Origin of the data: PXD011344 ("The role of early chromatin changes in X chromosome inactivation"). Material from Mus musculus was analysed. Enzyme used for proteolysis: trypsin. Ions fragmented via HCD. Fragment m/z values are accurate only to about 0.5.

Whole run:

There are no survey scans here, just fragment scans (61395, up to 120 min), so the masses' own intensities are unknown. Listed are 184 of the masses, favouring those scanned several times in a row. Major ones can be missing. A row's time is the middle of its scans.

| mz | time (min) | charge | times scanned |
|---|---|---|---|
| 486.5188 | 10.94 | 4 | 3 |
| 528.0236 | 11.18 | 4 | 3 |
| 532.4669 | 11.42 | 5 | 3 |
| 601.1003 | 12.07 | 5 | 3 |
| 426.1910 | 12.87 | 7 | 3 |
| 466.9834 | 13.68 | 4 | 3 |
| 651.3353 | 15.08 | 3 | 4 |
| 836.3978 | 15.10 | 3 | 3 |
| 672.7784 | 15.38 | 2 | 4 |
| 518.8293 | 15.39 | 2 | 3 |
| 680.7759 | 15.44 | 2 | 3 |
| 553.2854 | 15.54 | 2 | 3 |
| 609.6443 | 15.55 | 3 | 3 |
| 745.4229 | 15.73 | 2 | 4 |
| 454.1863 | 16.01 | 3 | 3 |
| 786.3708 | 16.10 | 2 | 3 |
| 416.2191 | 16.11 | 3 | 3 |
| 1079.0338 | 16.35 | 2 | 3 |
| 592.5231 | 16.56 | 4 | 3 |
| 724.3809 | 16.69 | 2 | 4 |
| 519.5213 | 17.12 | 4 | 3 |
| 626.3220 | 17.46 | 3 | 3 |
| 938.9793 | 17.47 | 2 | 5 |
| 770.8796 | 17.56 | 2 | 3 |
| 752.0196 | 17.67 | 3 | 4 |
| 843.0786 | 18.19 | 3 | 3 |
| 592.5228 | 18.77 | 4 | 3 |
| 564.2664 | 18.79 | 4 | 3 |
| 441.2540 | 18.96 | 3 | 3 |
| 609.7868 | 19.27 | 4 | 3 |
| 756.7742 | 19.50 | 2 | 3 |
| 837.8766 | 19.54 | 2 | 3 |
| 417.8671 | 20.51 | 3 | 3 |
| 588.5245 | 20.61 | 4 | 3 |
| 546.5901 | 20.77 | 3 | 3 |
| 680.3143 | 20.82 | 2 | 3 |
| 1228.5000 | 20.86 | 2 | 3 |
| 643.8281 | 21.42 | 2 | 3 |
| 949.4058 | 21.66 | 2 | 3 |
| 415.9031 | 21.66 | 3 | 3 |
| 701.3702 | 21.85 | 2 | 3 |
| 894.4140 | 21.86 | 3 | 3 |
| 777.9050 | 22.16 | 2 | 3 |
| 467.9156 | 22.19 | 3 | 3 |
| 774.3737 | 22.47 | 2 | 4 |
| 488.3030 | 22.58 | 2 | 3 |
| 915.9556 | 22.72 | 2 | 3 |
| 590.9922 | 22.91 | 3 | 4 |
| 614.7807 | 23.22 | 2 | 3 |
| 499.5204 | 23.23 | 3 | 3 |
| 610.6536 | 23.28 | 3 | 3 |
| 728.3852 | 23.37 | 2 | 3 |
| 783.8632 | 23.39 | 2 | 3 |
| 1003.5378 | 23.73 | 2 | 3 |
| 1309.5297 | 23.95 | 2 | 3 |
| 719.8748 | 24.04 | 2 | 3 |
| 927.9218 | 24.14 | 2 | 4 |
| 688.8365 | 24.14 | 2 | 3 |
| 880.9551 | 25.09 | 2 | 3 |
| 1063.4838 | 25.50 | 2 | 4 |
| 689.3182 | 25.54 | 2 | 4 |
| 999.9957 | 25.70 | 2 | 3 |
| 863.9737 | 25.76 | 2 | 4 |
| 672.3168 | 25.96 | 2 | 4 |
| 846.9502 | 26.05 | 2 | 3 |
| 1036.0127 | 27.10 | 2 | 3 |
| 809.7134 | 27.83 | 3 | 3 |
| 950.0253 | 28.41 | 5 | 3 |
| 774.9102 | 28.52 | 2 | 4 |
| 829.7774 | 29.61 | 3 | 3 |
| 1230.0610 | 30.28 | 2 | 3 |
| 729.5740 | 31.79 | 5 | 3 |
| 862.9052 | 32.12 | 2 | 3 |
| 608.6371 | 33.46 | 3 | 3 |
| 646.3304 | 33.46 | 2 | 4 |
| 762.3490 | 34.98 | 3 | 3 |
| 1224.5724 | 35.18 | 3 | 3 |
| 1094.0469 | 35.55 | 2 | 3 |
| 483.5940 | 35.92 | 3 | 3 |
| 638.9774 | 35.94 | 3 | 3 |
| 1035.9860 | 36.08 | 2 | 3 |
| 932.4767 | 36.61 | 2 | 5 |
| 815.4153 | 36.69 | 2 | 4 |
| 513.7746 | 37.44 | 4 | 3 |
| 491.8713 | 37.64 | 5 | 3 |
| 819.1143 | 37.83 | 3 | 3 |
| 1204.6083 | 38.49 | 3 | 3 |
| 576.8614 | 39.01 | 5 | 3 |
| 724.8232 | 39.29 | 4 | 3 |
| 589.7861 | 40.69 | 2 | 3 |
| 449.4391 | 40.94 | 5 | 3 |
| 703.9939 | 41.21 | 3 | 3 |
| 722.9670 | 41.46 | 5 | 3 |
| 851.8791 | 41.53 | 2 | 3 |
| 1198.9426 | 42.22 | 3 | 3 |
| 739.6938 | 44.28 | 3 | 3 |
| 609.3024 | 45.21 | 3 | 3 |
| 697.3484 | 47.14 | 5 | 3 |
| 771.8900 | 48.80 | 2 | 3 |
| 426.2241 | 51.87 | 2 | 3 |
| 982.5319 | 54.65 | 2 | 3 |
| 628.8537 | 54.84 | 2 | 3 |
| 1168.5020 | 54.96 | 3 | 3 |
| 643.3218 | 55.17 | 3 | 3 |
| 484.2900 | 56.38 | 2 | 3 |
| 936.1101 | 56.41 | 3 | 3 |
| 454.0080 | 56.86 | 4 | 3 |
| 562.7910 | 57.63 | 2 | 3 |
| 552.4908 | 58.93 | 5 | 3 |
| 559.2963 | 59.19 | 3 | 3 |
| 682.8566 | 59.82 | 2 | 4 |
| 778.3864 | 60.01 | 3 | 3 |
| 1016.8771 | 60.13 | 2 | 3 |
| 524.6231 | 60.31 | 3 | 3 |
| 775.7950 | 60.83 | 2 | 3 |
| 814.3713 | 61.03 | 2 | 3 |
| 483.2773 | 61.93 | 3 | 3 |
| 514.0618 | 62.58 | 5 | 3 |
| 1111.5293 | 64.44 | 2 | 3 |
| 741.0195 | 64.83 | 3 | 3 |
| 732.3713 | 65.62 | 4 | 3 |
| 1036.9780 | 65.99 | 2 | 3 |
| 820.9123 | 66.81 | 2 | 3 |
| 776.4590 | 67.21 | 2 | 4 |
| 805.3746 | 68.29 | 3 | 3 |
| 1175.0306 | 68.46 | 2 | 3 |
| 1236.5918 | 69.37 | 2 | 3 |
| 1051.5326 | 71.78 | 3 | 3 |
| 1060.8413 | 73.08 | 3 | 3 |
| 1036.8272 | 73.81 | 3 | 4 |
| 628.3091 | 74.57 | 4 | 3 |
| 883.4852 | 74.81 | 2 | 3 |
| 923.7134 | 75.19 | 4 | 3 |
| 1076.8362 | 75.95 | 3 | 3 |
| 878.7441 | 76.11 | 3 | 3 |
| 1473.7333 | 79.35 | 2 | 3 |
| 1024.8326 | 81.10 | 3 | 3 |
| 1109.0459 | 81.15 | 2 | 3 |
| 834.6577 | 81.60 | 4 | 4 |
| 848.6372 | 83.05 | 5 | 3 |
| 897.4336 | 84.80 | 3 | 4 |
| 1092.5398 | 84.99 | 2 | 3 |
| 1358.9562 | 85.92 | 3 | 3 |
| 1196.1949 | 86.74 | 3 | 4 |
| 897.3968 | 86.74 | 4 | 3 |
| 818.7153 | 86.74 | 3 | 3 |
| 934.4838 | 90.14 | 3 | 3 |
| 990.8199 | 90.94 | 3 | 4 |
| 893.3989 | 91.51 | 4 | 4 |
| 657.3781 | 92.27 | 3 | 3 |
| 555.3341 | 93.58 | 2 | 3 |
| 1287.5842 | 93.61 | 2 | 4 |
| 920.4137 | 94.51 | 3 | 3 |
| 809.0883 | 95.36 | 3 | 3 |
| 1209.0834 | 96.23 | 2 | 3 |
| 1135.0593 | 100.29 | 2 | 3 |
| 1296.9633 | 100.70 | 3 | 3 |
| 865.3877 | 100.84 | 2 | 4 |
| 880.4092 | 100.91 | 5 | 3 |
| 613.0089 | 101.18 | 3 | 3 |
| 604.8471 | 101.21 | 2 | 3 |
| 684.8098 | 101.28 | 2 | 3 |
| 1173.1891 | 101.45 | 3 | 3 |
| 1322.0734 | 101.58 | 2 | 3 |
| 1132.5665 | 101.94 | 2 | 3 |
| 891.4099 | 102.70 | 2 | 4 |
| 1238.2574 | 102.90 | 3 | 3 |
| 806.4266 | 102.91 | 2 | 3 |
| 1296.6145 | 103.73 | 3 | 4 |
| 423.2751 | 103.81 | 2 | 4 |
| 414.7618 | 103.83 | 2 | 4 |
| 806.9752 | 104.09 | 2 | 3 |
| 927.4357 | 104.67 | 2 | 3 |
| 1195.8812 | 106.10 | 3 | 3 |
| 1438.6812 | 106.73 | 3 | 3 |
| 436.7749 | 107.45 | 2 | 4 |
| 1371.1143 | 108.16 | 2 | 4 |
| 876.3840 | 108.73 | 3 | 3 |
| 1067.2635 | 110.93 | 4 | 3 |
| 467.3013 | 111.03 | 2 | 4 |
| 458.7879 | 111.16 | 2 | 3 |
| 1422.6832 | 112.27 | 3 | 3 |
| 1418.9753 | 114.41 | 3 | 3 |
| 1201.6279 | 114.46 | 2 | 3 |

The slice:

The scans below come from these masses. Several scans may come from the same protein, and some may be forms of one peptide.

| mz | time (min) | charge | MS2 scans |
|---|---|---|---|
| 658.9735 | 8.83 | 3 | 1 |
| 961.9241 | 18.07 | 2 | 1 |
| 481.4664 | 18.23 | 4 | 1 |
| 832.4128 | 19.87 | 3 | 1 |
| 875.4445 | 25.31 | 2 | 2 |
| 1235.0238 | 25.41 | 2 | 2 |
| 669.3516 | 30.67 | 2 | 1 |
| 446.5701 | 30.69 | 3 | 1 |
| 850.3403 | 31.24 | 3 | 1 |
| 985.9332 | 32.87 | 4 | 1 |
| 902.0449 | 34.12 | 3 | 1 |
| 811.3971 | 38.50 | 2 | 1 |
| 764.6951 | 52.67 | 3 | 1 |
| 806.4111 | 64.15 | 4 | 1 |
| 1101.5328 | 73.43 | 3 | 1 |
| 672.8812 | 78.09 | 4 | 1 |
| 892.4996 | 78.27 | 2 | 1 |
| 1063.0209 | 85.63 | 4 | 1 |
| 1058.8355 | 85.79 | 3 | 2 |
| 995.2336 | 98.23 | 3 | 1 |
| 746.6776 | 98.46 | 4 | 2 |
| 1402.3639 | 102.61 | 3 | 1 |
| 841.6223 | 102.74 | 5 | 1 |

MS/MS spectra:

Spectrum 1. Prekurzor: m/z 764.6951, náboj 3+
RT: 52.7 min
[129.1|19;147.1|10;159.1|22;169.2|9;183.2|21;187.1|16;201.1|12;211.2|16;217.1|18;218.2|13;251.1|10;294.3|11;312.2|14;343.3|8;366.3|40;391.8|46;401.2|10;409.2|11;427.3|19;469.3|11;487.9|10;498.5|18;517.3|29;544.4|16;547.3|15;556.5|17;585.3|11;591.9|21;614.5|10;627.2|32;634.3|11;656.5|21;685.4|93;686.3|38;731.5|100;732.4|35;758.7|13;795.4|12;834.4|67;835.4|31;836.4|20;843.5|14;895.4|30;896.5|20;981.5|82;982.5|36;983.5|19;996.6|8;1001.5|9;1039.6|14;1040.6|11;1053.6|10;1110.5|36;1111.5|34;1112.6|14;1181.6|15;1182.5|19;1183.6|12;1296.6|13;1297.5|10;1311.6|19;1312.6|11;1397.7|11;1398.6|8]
Best hit: TDKGDPAPITDAEFCPSSEIAK
Match probability: 0.99
Annotated peaks: y(1)-18 129.1, y(1) 147.1, y(2)-17 201.1, b(2) 217.1, y(2) 218.2, b(7)(2+) 343.3, y(7)(2+) 366.3, b(8)(2+) 391.8, b(5) 517.3, y(5) 547.3, b(11)(2+) 556.5, b(12)(2+) 591.9, y(6) 634.3, b(13)(2+) 656.5, b(7) 685.4, b(7) iso1 686.3, y(7) 731.5, y(7) iso1 732.4, precursor-18(3+) 758.7, y(15)-18(2+) 795.4, y(8) 834.4, y(8) iso1 835.4, b(9) 895.4, b(9) iso1 896.5, y(9) 981.5, y(9) iso1 982.5, b(10) 996.6, y(10) 1110.5, y(11) 1181.6, b(12) 1182.5, b(12) iso1 1183.6, y(12) 1296.6, y(12) iso1 1297.5, b(13) 1311.6, b(13) iso1 1312.6, y(13) 1397.7, y(13) iso1 1398.6

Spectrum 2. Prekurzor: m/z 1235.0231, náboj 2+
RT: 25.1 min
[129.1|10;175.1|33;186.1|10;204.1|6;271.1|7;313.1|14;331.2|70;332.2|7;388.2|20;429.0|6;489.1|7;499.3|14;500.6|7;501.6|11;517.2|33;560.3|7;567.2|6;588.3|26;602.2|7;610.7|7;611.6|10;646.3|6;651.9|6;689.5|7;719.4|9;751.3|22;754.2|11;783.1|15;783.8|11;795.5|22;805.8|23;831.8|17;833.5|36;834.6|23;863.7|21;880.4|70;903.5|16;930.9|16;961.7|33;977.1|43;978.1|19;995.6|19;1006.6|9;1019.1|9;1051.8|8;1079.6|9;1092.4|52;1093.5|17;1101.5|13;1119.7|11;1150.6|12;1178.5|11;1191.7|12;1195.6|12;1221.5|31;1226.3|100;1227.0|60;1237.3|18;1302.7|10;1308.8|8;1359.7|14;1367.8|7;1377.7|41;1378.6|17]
Best hit: SYHEAYEPDYGGGYSPSYDRR
Match probability: 0.99
Annotated peaks: y(1) 175.1, y(2)-18 313.1, y(2) 331.2, b(3) 388.2, a(4) 489.1, b(4) 517.2, a(5) 560.3, b(5) 588.3, y(12)(2+) 689.5, b(6) 751.3, y(14)(2+) or b(14)(2+) 795.5, y(7) or b(7) 880.4, b(17)(2+) 930.9, y(17)(2+) 977.1, b(9) 1092.4, b(9) iso1 1093.5, y(20)(2+) 1191.7, precursor-18(2+) 1226.3, y(12)-18 1359.7, y(12) 1377.7, y(12) iso1 1378.6

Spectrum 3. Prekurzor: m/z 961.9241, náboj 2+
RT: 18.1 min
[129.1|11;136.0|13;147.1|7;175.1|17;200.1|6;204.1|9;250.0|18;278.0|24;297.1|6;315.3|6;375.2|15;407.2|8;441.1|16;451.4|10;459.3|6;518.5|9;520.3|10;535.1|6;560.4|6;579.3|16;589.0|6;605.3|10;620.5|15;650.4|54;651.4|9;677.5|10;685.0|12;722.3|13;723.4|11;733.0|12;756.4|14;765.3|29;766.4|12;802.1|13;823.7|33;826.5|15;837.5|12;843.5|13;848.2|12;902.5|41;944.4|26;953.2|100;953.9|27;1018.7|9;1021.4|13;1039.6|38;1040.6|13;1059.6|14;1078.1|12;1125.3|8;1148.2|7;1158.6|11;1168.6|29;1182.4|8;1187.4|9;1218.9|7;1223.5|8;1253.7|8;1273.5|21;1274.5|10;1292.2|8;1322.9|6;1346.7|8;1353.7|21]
Best hit: NYYENAEHHDAGFSIR
Match probability: 0.99
Annotated peaks: immonium Y 136.0, y(1) 175.1, a(2) 250.0, b(2) 278.0, y(3) 375.2, b(3) 441.1, y(9)(2+) 520.3, y(5) 579.3, y(11)(2+) 620.5, y(6) 650.4, y(6) iso1 651.4, y(12)(2+) 677.5, y(13)-18(2+) 733.0, y(7) 765.3, y(7) iso1 766.4, y(14)(2+) 823.7, y(8) 902.5, precursor-18(2+) 953.2, b(8) 1021.4, y(9) 1039.6, y(9) iso1 1040.6, b(9) 1158.6, y(10) 1168.6, b(10) 1273.5, b(10) iso1 1274.5, y(12) 1353.7

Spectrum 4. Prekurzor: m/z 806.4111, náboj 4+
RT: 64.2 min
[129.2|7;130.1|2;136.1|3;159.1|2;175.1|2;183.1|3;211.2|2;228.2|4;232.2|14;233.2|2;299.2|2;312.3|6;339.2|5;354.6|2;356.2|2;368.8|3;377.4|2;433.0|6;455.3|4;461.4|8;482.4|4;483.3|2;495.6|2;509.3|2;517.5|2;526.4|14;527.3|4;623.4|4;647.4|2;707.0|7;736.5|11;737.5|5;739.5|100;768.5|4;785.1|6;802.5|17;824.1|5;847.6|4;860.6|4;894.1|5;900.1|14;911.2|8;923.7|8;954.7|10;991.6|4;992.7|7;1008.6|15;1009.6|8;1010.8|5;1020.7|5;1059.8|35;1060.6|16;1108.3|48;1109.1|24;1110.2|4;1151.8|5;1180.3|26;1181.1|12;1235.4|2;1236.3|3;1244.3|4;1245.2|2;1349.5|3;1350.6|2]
Best hit: KVQVAPLQGSPPLSHDDRGFEVIEEFDGR
Match probability: 0.99
Annotated peaks: y(1) 175.1, b(2) 228.2, y(2) 232.2, b(3)-17 339.2, b(3) 356.2, b(7)(2+) 368.8, b(4) 455.3, b(9)(2+) 461.4, b(5)-17 509.3, b(5) 526.4, b(5) iso1 527.3, b(7) 736.5, b(7) iso1 737.5, y(19)(3+) 739.5, y(13)(2+) 785.1, y(24)(3+) 900.1, y(15)(2+) 911.2, y(25)(3+) 923.7, y(16)(2+) or b(18)-18(2+) 954.7, b(10)-17 991.6, b(10) 1008.6, b(10) iso1 1009.6, y(18)(2+) 1059.8, y(19)(2+) 1108.3, y(20)(2+) 1151.8, y(21)(2+) 1180.3, b(23)(2+) 1236.3, y(22)(2+) 1244.3, y(24)(2+) 1349.5

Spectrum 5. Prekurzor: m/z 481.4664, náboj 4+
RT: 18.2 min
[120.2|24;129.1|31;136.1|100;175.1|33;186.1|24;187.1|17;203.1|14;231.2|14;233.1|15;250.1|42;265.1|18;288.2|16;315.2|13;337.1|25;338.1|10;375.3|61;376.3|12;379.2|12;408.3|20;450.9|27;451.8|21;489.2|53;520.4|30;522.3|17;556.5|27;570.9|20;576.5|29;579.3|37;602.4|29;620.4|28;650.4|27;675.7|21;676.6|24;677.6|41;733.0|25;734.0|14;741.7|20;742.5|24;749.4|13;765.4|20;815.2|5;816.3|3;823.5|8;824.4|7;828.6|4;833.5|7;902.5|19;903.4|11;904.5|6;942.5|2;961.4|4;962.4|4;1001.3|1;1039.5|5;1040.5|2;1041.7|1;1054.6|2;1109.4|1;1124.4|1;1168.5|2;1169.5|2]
The same neutral mass as scan 3, in a different charge state and at about the same time. Shared peaks include scan 3's y(7), y(8), y(9), y(9)(2+), y(10), y(11)(2+), y(12)(2+) and y(14)(2+).
Best hit: NYYENAEHHDAGFSIR
Match probability: 0.99
Annotated peaks: immonium Y 136.1, y(1) 175.1, a(2) 250.1, y(2) 288.2, y(3) 375.3, y(3) iso1 376.3, y(9)(2+) 520.4, y(4) 522.3, b(9)-18(2+) 570.9, y(5) 579.3, y(11)(2+) 620.4, y(6) 650.4, y(12)(2+) 677.6, y(13)-18(2+) 733.0, y(13)(2+) 741.7, y(7) 765.4, y(14)(2+) 823.5, y(8) 902.5, y(8) iso1 903.4, y(9) 1039.5, y(9) iso1 1040.5, y(10) 1168.5, y(10) iso1 1169.5

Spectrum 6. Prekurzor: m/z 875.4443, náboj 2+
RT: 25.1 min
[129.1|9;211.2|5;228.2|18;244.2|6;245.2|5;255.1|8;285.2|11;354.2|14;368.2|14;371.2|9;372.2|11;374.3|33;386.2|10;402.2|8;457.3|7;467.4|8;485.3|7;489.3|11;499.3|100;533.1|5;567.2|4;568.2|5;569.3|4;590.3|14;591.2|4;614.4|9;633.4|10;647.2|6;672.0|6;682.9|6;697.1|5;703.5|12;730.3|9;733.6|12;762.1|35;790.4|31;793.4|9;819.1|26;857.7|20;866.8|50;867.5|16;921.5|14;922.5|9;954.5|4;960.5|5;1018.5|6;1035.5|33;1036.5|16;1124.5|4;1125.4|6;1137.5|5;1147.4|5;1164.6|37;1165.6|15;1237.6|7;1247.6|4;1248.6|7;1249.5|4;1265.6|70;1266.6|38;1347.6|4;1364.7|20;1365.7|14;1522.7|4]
Best hit: INGTVTENMSLTDARK
Match probability: 0.99
Annotated peaks: y(1)-18 129.1, b(2)-17 211.2, b(2) 228.2, b(3) 285.2, b(4)-18 368.2, y(3) 374.3, b(4) 386.2, a(5) 457.3, b(5)-18 467.4, b(5) 485.3, y(4) 489.3, b(6)-18 568.2, y(5) 590.3, y(5) iso1 591.2, y(11)(2+) 633.4, y(12)(2+) 682.9, y(6) 703.5, y(13)(2+) 733.6, y(14)(2+) 762.1, y(7) 790.4, y(15)(2+) 819.1, precursor-18(2+) 866.8, y(8) 921.5, y(8) iso1 922.5, b(9) 960.5, y(9)-17 1018.5, y(9) 1035.5, y(9) iso1 1036.5, y(10) 1164.6, y(10) iso1 1165.6, y(11)-18 1247.6, y(11)-17 1248.6, y(11)-17 iso1 1249.5, y(11) 1265.6, y(11) iso1 1266.6, y(12)-17 1347.6, y(12) 1364.7, y(12) iso1 1365.7, y(14) 1522.7

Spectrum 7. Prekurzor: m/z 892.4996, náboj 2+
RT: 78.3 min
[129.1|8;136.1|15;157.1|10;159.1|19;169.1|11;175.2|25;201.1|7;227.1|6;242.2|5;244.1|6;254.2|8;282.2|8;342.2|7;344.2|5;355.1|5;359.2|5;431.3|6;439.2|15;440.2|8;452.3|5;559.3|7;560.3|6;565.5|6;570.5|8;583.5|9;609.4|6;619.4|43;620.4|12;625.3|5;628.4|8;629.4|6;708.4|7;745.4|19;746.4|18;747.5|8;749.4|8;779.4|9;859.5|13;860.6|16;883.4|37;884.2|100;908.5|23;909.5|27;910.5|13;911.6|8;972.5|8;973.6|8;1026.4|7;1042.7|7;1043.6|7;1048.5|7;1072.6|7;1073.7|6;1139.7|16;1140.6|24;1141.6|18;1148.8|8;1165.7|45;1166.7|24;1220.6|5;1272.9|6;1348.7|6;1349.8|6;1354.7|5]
Best hit: RPVVLFGPIADIAMER
Match probability: 0.90
Annotated peaks: a(1) 129.1, y(1)-18 157.1, y(1) 175.2, b(2) 254.2, b(4) 452.3, b(5) 565.5, b(11)(2+) 583.5, y(5) 619.4, y(5) iso1 620.4, precursor-18(2+) 883.4, y(10) 1072.6, y(10) iso1 1073.7, b(11)-17 1148.8, b(11) 1165.7, b(11) iso1 1166.7, b(13) 1349.8

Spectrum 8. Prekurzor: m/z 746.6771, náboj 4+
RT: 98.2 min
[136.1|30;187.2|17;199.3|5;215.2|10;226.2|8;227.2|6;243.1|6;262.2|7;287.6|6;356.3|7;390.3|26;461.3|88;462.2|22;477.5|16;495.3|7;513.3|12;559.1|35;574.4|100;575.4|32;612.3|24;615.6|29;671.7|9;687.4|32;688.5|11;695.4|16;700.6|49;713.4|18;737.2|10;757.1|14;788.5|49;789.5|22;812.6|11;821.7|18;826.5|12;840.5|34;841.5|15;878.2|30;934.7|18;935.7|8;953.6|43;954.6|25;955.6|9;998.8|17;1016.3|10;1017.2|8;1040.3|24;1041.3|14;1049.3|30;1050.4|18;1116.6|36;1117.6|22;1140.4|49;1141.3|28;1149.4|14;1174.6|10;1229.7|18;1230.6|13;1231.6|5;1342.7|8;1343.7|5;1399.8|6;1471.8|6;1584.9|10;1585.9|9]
Best hit: GLVREDAVLYLLEIPKGETVTILAQSR
Match probability: 0.99
Annotated peaks: immonium Y 136.1, y(2) 262.2, y(5)(2+) 287.6, y(3) 390.3, y(4) 461.3, y(4) iso1 462.2, b(9)(2+) 477.5, b(10)(2+) 559.1, y(5) 574.4, y(5) iso1 575.4, b(11)(2+) 615.6, y(6) 687.4, y(6) iso1 688.5, y(13)(2+) 700.6, a(7) 713.4, y(14)(2+) 757.1, y(7) 788.5, y(7) iso1 789.5, y(15)(2+) 821.7, b(8) 840.5, y(16)(2+) 878.2, y(17)(2+) 934.7, b(9) 953.6, b(9) iso1 954.6, b(18)(2+) 998.8, y(18)(2+) 1016.3, b(19)-18(2+) 1040.3, b(19)(2+) 1049.3, b(10) 1116.6, y(10) 1117.6, b(21)-18(2+) 1140.4, y(11) 1174.6, b(11) 1229.7, b(11) iso1 1230.6, b(12) 1342.7, b(12) iso1 1343.7, y(13) 1399.8, b(13) 1471.8, b(14) 1584.9, b(14) iso1 1585.9

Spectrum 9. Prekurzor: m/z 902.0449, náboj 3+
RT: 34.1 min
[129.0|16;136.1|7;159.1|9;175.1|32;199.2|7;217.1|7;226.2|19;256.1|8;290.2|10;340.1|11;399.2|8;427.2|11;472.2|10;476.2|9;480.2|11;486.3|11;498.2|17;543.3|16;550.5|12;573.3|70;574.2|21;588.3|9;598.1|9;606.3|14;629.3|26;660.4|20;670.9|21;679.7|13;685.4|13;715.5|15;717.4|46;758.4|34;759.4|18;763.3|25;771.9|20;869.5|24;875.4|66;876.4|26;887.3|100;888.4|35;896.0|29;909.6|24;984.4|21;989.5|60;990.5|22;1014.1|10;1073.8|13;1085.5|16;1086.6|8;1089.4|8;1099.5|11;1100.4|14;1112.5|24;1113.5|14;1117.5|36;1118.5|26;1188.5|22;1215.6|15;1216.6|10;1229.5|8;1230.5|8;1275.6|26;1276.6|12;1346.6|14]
Best hit: DSHSAMEEPTGSEASAQNGTGSPWDR
Match probability: 0.99
Annotated peaks: immonium W 159.1, y(1) 175.1, y(2) 290.2, b(3) 340.1, a(4) 399.2, b(4) 427.2, y(3) 476.2, b(5)-18 480.2, b(5) 498.2, b(10)(2+) 543.3, y(4) 573.3, y(4) iso1 574.2, b(6) 629.3, y(5) 660.4, b(13)-18(2+) 670.9, b(13)(2+) 679.7, b(14)(2+) 715.5, y(6) 717.4, b(7) 758.4, b(7) iso1 759.4, y(8) 875.4, y(8) iso1 876.4, b(8) 887.3, b(8) iso1 888.4, y(18)(2+) 909.6, b(9) 984.4, y(9) 989.5, y(9) iso1 990.5, b(21)-18(2+) 1014.1, b(10) 1085.5, b(10) iso1 1086.6, y(10)-18 1099.5, y(10) 1117.5, y(10) iso1 1118.5, y(11) 1188.5, b(12) 1229.5, b(12) iso1 1230.5, y(12) 1275.6, y(12) iso1 1276.6, y(13) 1346.6

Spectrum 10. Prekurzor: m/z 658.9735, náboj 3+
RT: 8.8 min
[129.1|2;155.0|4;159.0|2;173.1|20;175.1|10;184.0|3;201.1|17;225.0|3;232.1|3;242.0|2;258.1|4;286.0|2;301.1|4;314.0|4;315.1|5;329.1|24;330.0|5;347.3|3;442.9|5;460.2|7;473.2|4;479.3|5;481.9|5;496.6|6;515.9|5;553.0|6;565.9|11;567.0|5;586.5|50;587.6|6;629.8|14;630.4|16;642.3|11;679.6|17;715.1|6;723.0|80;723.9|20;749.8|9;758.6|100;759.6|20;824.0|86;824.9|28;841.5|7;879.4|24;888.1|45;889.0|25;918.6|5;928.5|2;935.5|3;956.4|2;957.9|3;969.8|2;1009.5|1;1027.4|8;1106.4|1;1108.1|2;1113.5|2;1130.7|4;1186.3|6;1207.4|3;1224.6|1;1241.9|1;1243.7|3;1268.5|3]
Best hit: AEQMASVQNAQRENAGDR
Match probability: 0.99
Annotated peaks: a(2) 173.1, y(1) 175.1, b(2) 201.1, a(3) 301.1, b(3) 329.1, y(3) 347.3, b(4) 460.2, y(8)(2+) 473.2, b(10)(2+) 515.9, y(10)(2+) 565.9, y(16)-18(3+) 586.5, y(11)(2+) 629.8, y(12)(2+) 679.6, y(13)(2+) 723.0, y(14)-17(2+) or y(14)-18(2+) 749.8, y(14)(2+) 758.6, y(15)(2+) 824.0, y(16)(2+) 888.1

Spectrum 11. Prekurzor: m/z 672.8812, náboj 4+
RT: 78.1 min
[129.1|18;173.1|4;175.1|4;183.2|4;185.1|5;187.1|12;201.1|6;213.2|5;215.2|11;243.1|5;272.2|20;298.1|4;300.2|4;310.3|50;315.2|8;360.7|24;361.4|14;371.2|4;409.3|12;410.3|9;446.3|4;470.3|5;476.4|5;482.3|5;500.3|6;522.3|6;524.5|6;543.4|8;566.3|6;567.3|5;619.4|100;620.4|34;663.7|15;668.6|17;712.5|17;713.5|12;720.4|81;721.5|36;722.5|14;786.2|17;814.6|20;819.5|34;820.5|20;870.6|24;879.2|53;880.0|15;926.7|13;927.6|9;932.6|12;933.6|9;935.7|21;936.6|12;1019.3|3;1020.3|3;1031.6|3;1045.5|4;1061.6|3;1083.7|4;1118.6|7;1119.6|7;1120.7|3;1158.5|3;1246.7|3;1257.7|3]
Best hit: ELKELVKELSSSVQGELVTPLHPR
Match probability: 0.99
Annotated peaks: y(1) 175.1, a(2) 215.2, b(2) 243.1, y(2) 272.2, y(5)(2+) 310.3, y(6)(2+) 360.7, b(3) 371.2, y(3) 409.3, b(4)-18 482.3, b(4) 500.3, y(4) 522.3, b(15)(3+) 543.4, y(5) 619.4, y(5) iso1 620.4, precursor-18(4+) 668.6, b(6) 712.5, y(6) 720.4, y(6) iso1 721.5, b(14)(2+) 786.2, b(15)(2+) 814.6, y(7) 819.5, y(7) iso1 820.5, b(16)(2+) 879.2, b(17)-18(2+) 926.7, y(8) 932.6, y(8) iso1 933.6, b(17)(2+) 935.7, y(9) 1061.6, y(10) 1118.6, y(11) 1246.7, b(23)(2+) 1257.7

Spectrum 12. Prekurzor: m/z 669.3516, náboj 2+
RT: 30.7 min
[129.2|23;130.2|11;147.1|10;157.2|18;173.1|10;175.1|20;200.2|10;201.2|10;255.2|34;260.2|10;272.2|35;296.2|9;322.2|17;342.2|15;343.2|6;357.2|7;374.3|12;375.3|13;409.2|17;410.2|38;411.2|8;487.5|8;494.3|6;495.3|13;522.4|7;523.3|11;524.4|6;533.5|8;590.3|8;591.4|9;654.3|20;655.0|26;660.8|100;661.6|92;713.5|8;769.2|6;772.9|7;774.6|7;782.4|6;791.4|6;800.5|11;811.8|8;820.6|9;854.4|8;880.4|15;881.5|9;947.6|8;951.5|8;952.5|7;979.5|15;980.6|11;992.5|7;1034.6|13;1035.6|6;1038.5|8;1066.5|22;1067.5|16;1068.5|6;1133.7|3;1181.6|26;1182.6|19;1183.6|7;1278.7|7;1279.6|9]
Best hit: RFSFSPSAVSPR
Match probability: 0.99
Annotated peaks: a(1) 129.2, y(1)-18 157.2, y(1) 175.1, y(2)-17 255.2, y(2) 272.2, y(3)-17 342.2, y(7)(2+) 357.2, b(3)-17 374.3, y(11)(2+) 591.4, precursor-18(2+) 660.8, y(7) 713.5, y(8)-18 782.4, b(7)-18 791.4, y(8) 800.5, b(8) 880.4, b(8) iso1 881.5, y(9) 947.6, a(9) 951.5, b(9) 979.5, b(9) iso1 980.6, y(10) 1034.6, y(10) iso1 1035.6, a(10) 1038.5, b(10) 1066.5, b(10) iso1 1067.5, y(11) 1181.6, y(11) iso1 1182.6

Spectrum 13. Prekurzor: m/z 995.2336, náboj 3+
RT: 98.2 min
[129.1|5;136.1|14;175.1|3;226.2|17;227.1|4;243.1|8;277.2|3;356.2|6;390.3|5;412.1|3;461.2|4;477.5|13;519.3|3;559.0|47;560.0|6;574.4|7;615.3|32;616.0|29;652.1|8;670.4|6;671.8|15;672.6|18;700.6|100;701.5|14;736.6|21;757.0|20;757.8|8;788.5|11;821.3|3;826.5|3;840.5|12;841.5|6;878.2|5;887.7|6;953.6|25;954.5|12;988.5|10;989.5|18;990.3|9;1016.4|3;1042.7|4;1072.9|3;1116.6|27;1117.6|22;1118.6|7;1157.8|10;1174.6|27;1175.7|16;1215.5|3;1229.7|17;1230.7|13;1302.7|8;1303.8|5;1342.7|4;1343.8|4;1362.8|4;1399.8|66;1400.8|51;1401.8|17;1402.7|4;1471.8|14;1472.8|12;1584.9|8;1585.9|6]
Same neutral mass as scan 8, in a different charge state and at about the same time. Shared peaks include scan 8's y(5), y(7), y(10), y(11), y(13), y(13)(2+), y(14)(2+) and y(16)(2+).
Best hit: GLVREDAVLYLLEIPKGETVTILAQSR
Match probability: 0.99
Annotated peaks: immonium Y 136.1, y(1) 175.1, y(3) 390.3, y(4) 461.2, b(9)(2+) 477.5, b(10)(2+) 559.0, y(5) 574.4, b(11)(2+) 615.3, b(12)(2+) or y(18)-18(3+) 671.8, y(13)(2+) 700.6, b(13)(2+) 736.6, y(14)(2+) 757.0, y(7) 788.5, b(8) 840.5, y(16)(2+) 878.2, y(8) 887.7, b(9) 953.6, b(9) iso1 954.5, y(9) 988.5, b(10) 1116.6, y(10) 1117.6, y(10) iso1 1118.6, y(21)(2+) 1157.8, y(11) 1174.6, y(11) iso1 1175.7, b(11) 1229.7, b(11) iso1 1230.7, y(12) 1302.7, y(12) iso1 1303.8, b(12) 1342.7, y(13) 1399.8, y(13) iso1 1400.8, b(13) 1471.8, b(13) iso1 1472.8, b(14) 1584.9, b(14) iso1 1585.9

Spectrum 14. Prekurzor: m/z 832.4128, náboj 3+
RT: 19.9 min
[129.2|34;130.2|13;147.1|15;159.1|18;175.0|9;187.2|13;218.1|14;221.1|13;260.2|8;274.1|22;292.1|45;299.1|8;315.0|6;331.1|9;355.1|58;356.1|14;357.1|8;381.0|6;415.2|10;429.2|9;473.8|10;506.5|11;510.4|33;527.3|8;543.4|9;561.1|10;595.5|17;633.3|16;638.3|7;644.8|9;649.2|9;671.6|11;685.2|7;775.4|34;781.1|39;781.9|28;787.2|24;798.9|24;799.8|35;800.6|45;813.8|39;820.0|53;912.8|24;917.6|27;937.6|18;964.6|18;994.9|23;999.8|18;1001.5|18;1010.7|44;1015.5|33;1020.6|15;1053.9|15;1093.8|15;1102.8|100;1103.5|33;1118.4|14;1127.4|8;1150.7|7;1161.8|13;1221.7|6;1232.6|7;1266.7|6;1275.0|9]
Best hit: GPHPSSTVGLEEDSGKESSSPVALK
Match probability: 0.99
Annotated peaks: y(1)-18 129.2, y(1) 147.1, y(2) 260.2, b(3)-18 274.1, b(3) 292.1, y(3) 331.1, y(5)-17 510.4, y(5) 527.3, y(12)(2+) 595.5, b(16)-18(2+) or y(23)(3+) 781.1, y(24)(3+) 813.8, y(9) 917.6, y(20)-18(2+) 1001.5, y(20)(2+) 1010.7, y(21)(2+) 1053.9, y(22)-18(2+) 1093.8, y(11) or y(22)(2+) 1102.8, b(23)(2+) 1118.4

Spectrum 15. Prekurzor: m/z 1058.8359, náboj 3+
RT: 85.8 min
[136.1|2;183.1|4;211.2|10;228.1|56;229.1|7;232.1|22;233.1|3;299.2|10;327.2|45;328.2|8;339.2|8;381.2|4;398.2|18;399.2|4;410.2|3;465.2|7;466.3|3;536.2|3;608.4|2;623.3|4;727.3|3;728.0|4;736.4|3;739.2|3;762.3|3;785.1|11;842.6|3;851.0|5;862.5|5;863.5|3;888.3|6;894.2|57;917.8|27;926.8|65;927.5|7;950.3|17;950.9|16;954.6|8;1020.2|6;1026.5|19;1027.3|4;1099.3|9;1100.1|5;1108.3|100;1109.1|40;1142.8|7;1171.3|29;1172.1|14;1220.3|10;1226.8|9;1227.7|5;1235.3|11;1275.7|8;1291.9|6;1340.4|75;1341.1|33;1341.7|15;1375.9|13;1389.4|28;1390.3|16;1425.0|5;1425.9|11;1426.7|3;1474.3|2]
Against scan 4, this peptide measures about 48.13 Da lighter. The peaks in common include that scan's y(2), y(13)(2+), y(19)(2+) and y(19)(3+). Shifted by that mass, divided by the ion's charge: scan 4's y(22)(2+) to 1220.3 (y(21)(2+) here).
Best hit: VQVAPLQGS[Phospho]PPLSHDDRGFEVIEEFDGR
Match probability: 0.75
Next best: VQVAPLQGSPPLS[Phospho]HDDRGFEVIEEFDGR (prob. 0.05)
Annotated peaks for the leading candidate: b(2)-17 211.2, b(2) 228.1, y(2) 232.1, a(3) 299.2, b(3) 327.2, b(4)-17 381.2, b(4) 398.2, b(4) iso1 399.2, b(6) 608.4, y(5) 623.3, y(12)(2+) 727.3, b(7) 736.4, y(19)(3+) 739.2, y(13)(2+) 785.1, y(14)(2+) 842.6, b(9)-98 862.5, b(9)-98 iso1 863.5, y(23)(3+) 894.2, y(24)(3+) 926.8, y(25)(3+) 950.3, y(16)(2+) 954.6, precursor-98(3+) 1026.5, y(19)-18(2+) 1099.3, y(19)(2+) 1108.3, y(20)-98(2+) 1142.8, y(21)-98(2+) 1171.3, y(21)(2+) 1220.3, y(22)-98(2+) 1235.3, y(23)(2+) or y(24)-98(2+) 1340.4, y(25)-98(2+) 1375.9, y(24)(2+) 1389.4, y(26)(2+) 1474.3

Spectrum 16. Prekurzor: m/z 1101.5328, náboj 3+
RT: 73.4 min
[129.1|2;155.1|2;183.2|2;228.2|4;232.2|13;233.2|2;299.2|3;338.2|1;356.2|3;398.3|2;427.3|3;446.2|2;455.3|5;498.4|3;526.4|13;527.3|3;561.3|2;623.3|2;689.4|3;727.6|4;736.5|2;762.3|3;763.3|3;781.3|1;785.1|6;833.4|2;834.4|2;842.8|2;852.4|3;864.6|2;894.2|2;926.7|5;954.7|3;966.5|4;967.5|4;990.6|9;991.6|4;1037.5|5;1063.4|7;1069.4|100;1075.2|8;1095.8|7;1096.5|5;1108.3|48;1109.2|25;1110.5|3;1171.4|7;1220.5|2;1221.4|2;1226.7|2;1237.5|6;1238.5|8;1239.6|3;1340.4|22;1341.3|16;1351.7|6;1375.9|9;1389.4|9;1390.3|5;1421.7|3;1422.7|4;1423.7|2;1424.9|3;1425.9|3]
Relative to scan 4, this peptide measures about 79.96 Da heavier. Recurring here: that scan's b(2), b(3), b(4), b(5), b(7), y(2) and y(19)(2+). Shifted by that mass, divided by the ion's charge: scan 4's y(24)(2+) to 1389.4.
Best hit: KVQVAPLQGS[Phospho]PPLSHDDRGFEVIEEFDGR
Match probability: 0.90
Annotated peaks: b(2) 228.2, y(2) 232.2, b(3) 356.2, a(4) 427.3, b(4) 455.3, a(5) 498.4, b(5) 526.4, b(5) iso1 527.3, b(7) 736.5, y(14)-18(2+) 833.4, b(8) 864.6, b(10)-98 990.6, b(10)-98 iso1 991.6, y(19)(2+) 1108.3, y(25)-98(2+) 1375.9, y(24)(2+) 1389.4

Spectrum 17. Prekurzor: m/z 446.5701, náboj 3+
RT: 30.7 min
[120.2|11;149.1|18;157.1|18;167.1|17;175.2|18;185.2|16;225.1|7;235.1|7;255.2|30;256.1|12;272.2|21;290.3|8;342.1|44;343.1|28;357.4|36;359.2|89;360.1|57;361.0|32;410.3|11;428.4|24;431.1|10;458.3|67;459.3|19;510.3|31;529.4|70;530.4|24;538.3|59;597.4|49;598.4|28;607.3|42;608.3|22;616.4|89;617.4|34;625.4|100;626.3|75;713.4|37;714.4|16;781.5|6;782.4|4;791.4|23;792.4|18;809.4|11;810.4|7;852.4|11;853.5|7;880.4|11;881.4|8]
The same neutral mass as scan 12, at another charge and at about the same time. Shared peaks include that scan's b(8), y(1), y(2), y(7) and y(7)(2+).
Best hit: RFSFSPSAVSPR
Match probability: 0.99
Annotated peaks: immonium F 120.2, y(1)-18 157.1, y(1) 175.2, y(2)-17 255.2, y(2) 272.2, y(7)(2+) 357.4, y(3) 359.2, y(4) 458.3, y(4) iso1 459.3, y(5) 529.4, y(5) iso1 530.4, b(4) 538.3, y(6) 616.4, y(6) iso1 617.4, b(5) 625.4, y(7) 713.4, y(7) iso1 714.4, a(7) 781.5, b(7)-18 791.4, b(7) 809.4, b(7) iso1 810.4, b(8) 880.4

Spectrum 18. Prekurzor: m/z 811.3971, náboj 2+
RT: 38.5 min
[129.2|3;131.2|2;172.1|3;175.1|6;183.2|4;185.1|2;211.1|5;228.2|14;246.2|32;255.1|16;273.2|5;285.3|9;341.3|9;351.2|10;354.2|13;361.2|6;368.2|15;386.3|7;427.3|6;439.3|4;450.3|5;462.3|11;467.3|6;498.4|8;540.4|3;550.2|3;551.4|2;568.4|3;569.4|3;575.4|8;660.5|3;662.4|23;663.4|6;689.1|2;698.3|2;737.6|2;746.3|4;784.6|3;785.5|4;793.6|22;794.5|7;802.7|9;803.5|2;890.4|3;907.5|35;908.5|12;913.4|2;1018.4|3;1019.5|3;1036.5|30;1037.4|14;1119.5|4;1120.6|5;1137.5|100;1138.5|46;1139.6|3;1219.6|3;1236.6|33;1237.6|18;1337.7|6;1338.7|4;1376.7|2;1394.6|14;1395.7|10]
Relative to scan 6, the neutral mass is about 128.09 Da lighter. Shared peaks include that scan's b(2), b(3) and b(4). Moved by the same mass: scan 6's y(3) to 246.2 (y(2) here), y(4) to 361.2 (y(3) here), y(5) to 462.3 (y(4) here), y(6) to 575.4 (y(5) here), y(7) to 662.4 (y(6) here).
Best hit: INGTVTENMSLTDAR
Match probability: 0.99
Annotated peaks: y(1) 175.1, b(2)-17 211.1, b(2) 228.2, y(2) 246.2, b(3) 285.3, y(3) 361.2, b(4)-18 368.2, b(4) 386.3, y(4) 462.3, b(5)-18 467.3, b(6)-18 568.4, y(5) 575.4, y(6) 662.4, y(6) iso1 663.4, b(7)-17 698.3, y(7) 793.6, y(7) iso1 794.5, precursor-18(2+) 802.7, y(8)-17 890.4, y(8) 907.5, y(8) iso1 908.5, y(9)-18 1018.4, y(9) 1036.5, y(9) iso1 1037.4, y(10)-18 1119.5, y(10)-17 1120.6, y(10) 1137.5, y(10) iso1 1138.5, y(11)-17 1219.6, y(11) 1236.6, y(11) iso1 1237.6, y(12) 1337.7, y(12) iso1 1338.7, y(13) 1394.6, y(13) iso1 1395.7

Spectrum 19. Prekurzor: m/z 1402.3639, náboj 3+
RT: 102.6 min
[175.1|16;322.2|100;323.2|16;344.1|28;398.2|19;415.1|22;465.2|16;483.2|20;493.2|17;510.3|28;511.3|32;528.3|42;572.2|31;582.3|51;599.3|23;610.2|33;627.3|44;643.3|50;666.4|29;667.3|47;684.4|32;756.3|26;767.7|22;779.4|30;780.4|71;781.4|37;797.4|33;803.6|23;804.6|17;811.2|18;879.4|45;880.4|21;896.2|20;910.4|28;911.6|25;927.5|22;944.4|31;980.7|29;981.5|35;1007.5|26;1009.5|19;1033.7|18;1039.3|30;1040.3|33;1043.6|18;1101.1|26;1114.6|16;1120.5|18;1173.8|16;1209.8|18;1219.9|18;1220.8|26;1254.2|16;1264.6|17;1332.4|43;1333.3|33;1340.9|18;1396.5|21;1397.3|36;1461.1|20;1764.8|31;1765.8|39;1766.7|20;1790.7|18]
Best hit: LAGGNDVGIFVAGIQEGTSAEQEGLQEGDQILKVNTQDFR selected as M+1
Match probability: 0.50
Next best: LAGGNDVGIFVAGIQEGTSAEQ[Deamidated]EGLQEGDQILKVNTQDFR (prob. 0.10); LAGGNDVGIFVAGIQ[Deamidated]EGTSAEQEGLQEGDQILKVNTQDFR (prob. 0.10); LAGGNDVGIFVAGIQEGTSAEQEGLQ[Deamidated]EGDQILKVNTQDFR (prob. 0.10)
Annotated peaks for the leading candidate: y(1) 175.1, y(2) 322.2, b(6)-18 510.3, b(6)-17 511.3, b(6) 528.3, a(7) 599.3, b(7) 627.3, y(5) 666.4, b(8)-17 667.3, b(8) 684.4, y(13)(2+) 767.7, b(9)-18 779.4, y(6) 780.4, y(6) iso1 781.4, b(9) 797.4, y(7) 879.4, y(7) iso1 880.4, y(15)(2+) 896.2, b(10)-17 927.5, b(10) 944.4, y(8) 1007.5, b(11) 1043.6, b(12) 1114.6, y(9) 1120.5, y(21)(2+) 1209.8, y(35)(3+) 1264.6, y(24)(2+) 1332.4, y(38)(3+) 1340.9, y(26)(2+) 1461.1

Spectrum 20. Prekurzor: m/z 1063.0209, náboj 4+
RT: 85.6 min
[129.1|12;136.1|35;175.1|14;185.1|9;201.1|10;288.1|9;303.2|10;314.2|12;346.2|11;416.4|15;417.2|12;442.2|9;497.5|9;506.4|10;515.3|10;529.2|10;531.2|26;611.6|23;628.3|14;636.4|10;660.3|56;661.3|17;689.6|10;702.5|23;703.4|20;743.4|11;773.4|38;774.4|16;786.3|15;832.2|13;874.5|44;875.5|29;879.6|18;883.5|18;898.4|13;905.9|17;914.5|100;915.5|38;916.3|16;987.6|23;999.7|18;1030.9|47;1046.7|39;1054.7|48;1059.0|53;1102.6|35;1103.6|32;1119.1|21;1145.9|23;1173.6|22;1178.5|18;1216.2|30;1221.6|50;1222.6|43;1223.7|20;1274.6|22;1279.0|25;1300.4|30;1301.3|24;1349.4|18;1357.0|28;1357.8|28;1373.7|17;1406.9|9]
Best hit: RLGDGEASQPPLPESPPQSQLN[Deamidated]GGDALYVTADLTLENNQR
Match probability: 0.50
Next best: RLGDGEASQ[Deamidated]PPLPESPPQSQLNGGDALYVTADLTLENNQR (prob. 0.20); RLGDGEASQPPLPESPPQSQ[Deamidated]LNGGDALYVTADLTLENNQR (prob. 0.10); RLGDGEASQPPLPESPPQ[Deamidated]SQLNGGDALYVTADLTLENNQR (prob. 0.10)
Annotated peaks for the leading candidate: a(1) 129.1, immonium Y 136.1, y(1) 175.1, y(2) 303.2, y(3) 417.2, b(4) 442.2, b(10)(2+) 506.4, y(4) 531.2, b(12)(2+) 611.6, b(6) 628.3, y(5) 660.3, y(5) iso1 661.3, y(6) 773.4, y(6) iso1 774.4, b(8) 786.3, y(7) 874.5, y(7) iso1 875.5, b(9) 914.5, b(9) iso1 915.5, y(8) 987.6, y(9) 1102.6, y(10) 1173.6, b(12) 1221.6, b(12) iso1 1222.6, y(11) 1274.6, b(26)(2+) 1300.4, y(12) 1373.7

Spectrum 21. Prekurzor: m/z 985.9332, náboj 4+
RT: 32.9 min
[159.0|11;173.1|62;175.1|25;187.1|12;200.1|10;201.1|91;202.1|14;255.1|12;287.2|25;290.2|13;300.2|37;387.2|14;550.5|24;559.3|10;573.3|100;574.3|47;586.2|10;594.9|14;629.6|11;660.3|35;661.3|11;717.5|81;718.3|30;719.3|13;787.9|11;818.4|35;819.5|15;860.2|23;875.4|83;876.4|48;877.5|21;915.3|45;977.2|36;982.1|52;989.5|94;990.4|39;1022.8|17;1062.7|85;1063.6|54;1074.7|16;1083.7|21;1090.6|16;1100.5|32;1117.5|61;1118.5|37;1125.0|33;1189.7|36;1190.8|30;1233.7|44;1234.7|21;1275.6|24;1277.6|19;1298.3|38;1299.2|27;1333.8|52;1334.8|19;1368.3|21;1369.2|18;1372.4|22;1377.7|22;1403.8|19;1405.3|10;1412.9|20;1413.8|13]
Against scan 9, this peptide measures about 1236.59 Da heavier. Shared peaks include scan 9's y(2), y(4), y(5), y(6), y(8), y(9), y(10) and y(12). Moved by the same mass, divided by the ion's charge: that scan's b(13)(2+) to 1298.3 (b(26)(2+) here), b(14)(2+) to 1333.8 (b(27)(2+) here).
Best hit: SLVSTTSSSGSSRDSHSAMEEPTGSEASAQNGTGSPWDR
Match probability: 0.99
Annotated peaks: immonium W 159.0, a(2) 173.1, y(1) 175.1, b(2) 201.1, y(4)(2+) 287.2, y(2) 290.2, b(3) 300.2, b(4) 387.2, y(10)(2+) 559.3, y(4) 573.3, y(4) iso1 574.3, y(11)(2+) 594.9, y(5) 660.3, y(5) iso1 661.3, y(6) 717.5, y(6) iso1 718.3, y(7) 818.4, y(7) iso1 819.5, y(8) 875.4, y(8) iso1 876.4, y(9) 989.5, y(9) iso1 990.4, b(21)(2+) 1062.7, y(10)-17 1100.5, y(10) 1117.5, y(10) iso1 1118.5, b(25)(2+) 1233.7, y(12) 1275.6, b(26)(2+) 1298.3, b(27)(2+) 1333.8, b(28)-18(2+) 1368.3, b(29)-18(2+) 1403.8, b(29)(2+) 1412.9

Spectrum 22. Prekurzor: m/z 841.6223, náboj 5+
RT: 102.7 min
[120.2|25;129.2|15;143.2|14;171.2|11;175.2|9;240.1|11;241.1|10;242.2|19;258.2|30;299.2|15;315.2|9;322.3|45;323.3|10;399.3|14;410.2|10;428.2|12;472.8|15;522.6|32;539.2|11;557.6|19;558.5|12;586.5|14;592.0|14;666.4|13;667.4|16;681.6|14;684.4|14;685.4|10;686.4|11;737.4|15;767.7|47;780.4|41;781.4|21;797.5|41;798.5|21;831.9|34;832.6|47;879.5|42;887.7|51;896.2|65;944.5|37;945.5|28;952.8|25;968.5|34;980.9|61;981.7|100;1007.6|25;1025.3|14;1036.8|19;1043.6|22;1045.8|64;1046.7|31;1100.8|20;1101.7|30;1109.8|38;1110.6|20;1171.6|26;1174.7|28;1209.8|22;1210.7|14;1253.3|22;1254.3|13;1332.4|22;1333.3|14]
Best hit: LAGGNDVGIFVAGIQEGTSAEQEGLQEGDQILKVNTQDFR
Match probability: 0.99
Annotated peaks: immonium F 120.2, y(1) 175.2, b(3) 242.2, b(4) 299.2, y(2) 322.3, b(10)(2+) 472.8, b(13)(2+) 586.5, y(5) 666.4, b(8)-17 667.4, y(11)(2+) 681.6, b(8) 684.4, y(13)(2+) 767.7, y(6) 780.4, y(6) iso1 781.4, b(9) 797.5, b(9) iso1 798.5, y(7) 879.5, y(15)(2+) 896.2, b(10) 944.5, b(10) iso1 945.5, y(16)(2+) 952.8, y(8) 1007.6, b(11) 1043.6, y(18)(2+) 1045.8, y(19)(2+) 1109.8, b(13) 1171.6, y(21)(2+) 1209.8, y(22)(2+) 1253.3, y(24)(2+) 1332.4

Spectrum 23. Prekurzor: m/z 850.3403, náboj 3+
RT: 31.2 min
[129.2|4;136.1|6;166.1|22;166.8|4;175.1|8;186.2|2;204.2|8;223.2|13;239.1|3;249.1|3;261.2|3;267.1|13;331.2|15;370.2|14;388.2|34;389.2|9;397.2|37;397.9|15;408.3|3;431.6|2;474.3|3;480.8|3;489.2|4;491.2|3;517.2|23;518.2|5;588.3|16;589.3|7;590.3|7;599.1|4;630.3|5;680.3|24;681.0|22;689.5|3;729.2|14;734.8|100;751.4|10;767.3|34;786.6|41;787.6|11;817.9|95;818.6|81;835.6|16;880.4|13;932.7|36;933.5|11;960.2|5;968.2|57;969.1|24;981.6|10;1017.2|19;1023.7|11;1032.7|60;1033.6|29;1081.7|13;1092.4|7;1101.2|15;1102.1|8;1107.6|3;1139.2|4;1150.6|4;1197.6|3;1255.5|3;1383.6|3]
Relative to scan 2, the neutral mass is about 79.97 Da heavier. Recurring here: that scan's b(3), b(4), b(5), b(6), b(9), y(1) and y(2). Shifted by that mass, divided by the ion's charge: scan 2's y(12)(2+) to 729.2, y(17)(2+) to 1017.2.
Best hit: SYHEAYEPDYGGGYS[Phospho]PSYDRR
Match probability: 0.98
Annotated peaks: immonium Y 136.1, y(2)(2+) 166.1, y(1) 175.1, a(2) 223.2, y(2) 331.2, b(3)-18 370.2, b(3) 388.2, b(3) iso1 389.2, y(6)(2+) 397.2, b(4) 517.2, b(4) iso1 518.2, b(5) 588.3, b(5) iso1 589.3, y(11)-98(2+) 599.1, y(12)-98(2+) 680.3, y(12)(2+) 729.2, b(6) 751.4, y(19)(3+) 767.3, precursor-98(3+) 817.9, y(14)(2+) 835.6, b(7) 880.4, y(16)-98(2+) 932.7, y(17)-98(2+) 968.2, y(16)(2+) 981.6, y(17)(2+) 1017.2, y(18)-98(2+) 1032.7, y(18)(2+) 1081.7, b(9) 1092.4, y(19)-98(2+) or b(19)-18(2+) 1101.2, b(20)-98(2+) 1139.2, b(10) 1255.5

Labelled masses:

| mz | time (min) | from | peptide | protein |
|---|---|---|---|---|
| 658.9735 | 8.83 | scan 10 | AEQMASVQNAQRENAGDR | Tjp2 |
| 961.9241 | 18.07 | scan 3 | NYYENAEHHDAGFSIR | Plekhg3 |
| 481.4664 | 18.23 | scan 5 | NYYENAEHHDAGFSIR | Plekhg3 |
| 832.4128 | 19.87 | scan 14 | GPHPSSTVGLEEDSGKESSSPVALK | Plekhg3 |
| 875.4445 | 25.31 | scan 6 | INGTVTENMSLTDARK | Tjp2 |
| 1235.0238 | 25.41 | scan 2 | SYHEAYEPDYGGGYSPSYDRR | Tjp2 |
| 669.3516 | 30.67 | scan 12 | RFSFSPSAVSPR | Plekhg3 |
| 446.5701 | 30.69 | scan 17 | RFSFSPSAVSPR | Plekhg3 |
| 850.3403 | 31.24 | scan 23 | SYHEAYEPDYGGGYS[Phospho]PSYDRR | Tjp2 |
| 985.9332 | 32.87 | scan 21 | SLVSTTSSSGSSRDSHSAMEEPTGSEASAQNGTGSPWDR | Plekhg3 |
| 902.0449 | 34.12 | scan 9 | DSHSAMEEPTGSEASAQNGTGSPWDR | Plekhg3 |
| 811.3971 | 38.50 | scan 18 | INGTVTENMSLTDAR | Tjp2 |
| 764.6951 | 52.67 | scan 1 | TDKGDPAPITDAEFCPSSEIAK | Plekhg3 |
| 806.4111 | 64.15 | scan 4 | KVQVAPLQGSPPLSHDDRGFEVIEEFDGR | Tjp2 |
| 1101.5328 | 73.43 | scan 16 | KVQVAPLQGS[Phospho]PPLSHDDRGFEVIEEFDGR | Tjp2 |
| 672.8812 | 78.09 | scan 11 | ELKELVKELSSSVQGELVTPLHPR | Plekhg3 |
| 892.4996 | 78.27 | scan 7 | RPVVLFGPIADIAMER | Tjp2 |
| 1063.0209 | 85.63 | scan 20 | RLGDGEASQPPLPESPPQSQLN[Deamidated]GGDALYVTADLTLENNQR (site uncertain) | Plekhg3 |
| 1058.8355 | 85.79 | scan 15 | VQVAPLQGS[Phospho]PPLSHDDRGFEVIEEFDGR (uncertain) | Tjp2, if the peptide is right |
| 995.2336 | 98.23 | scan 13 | GLVREDAVLYLLEIPKGETVTILAQSR | Tjp2 |
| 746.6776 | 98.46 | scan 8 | GLVREDAVLYLLEIPKGETVTILAQSR | Tjp2 |
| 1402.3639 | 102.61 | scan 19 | LAGGNDVGIFVAGIQEGTSAEQEGLQEGDQILKVNTQDFR selected as M+1 (uncertain) | Tjp2, if the peptide is right |
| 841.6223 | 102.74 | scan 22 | LAGGNDVGIFVAGIQEGTSAEQEGLQEGDQILKVNTQDFR | Tjp2 |

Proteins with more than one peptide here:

- Scans 1, 3, 5, 9, 11, 12, 14, 17, 20 and 21: 8 peptides of Pleckstrin homology domain-containing family G member 3 (Plekhg3, Q4VAC9). These scans cover residues 18-56, 843-858, 915-936, 1003-1026, 1132-1143, 1226-1265 and 1272-1296 of its 1341 residues.
- Scans 2, 4, 6, 7, 8, 10, 13, 16, 18, 22 and 23: 8 peptides of Tight junction protein 2 (Tjp2, Q9Z0U1). These scans cover residues 98-126, 225-245, 333-348, 505-571, 645-662 and 713-728 of its 1167 residues. Scans 15 and 19 may belong here too.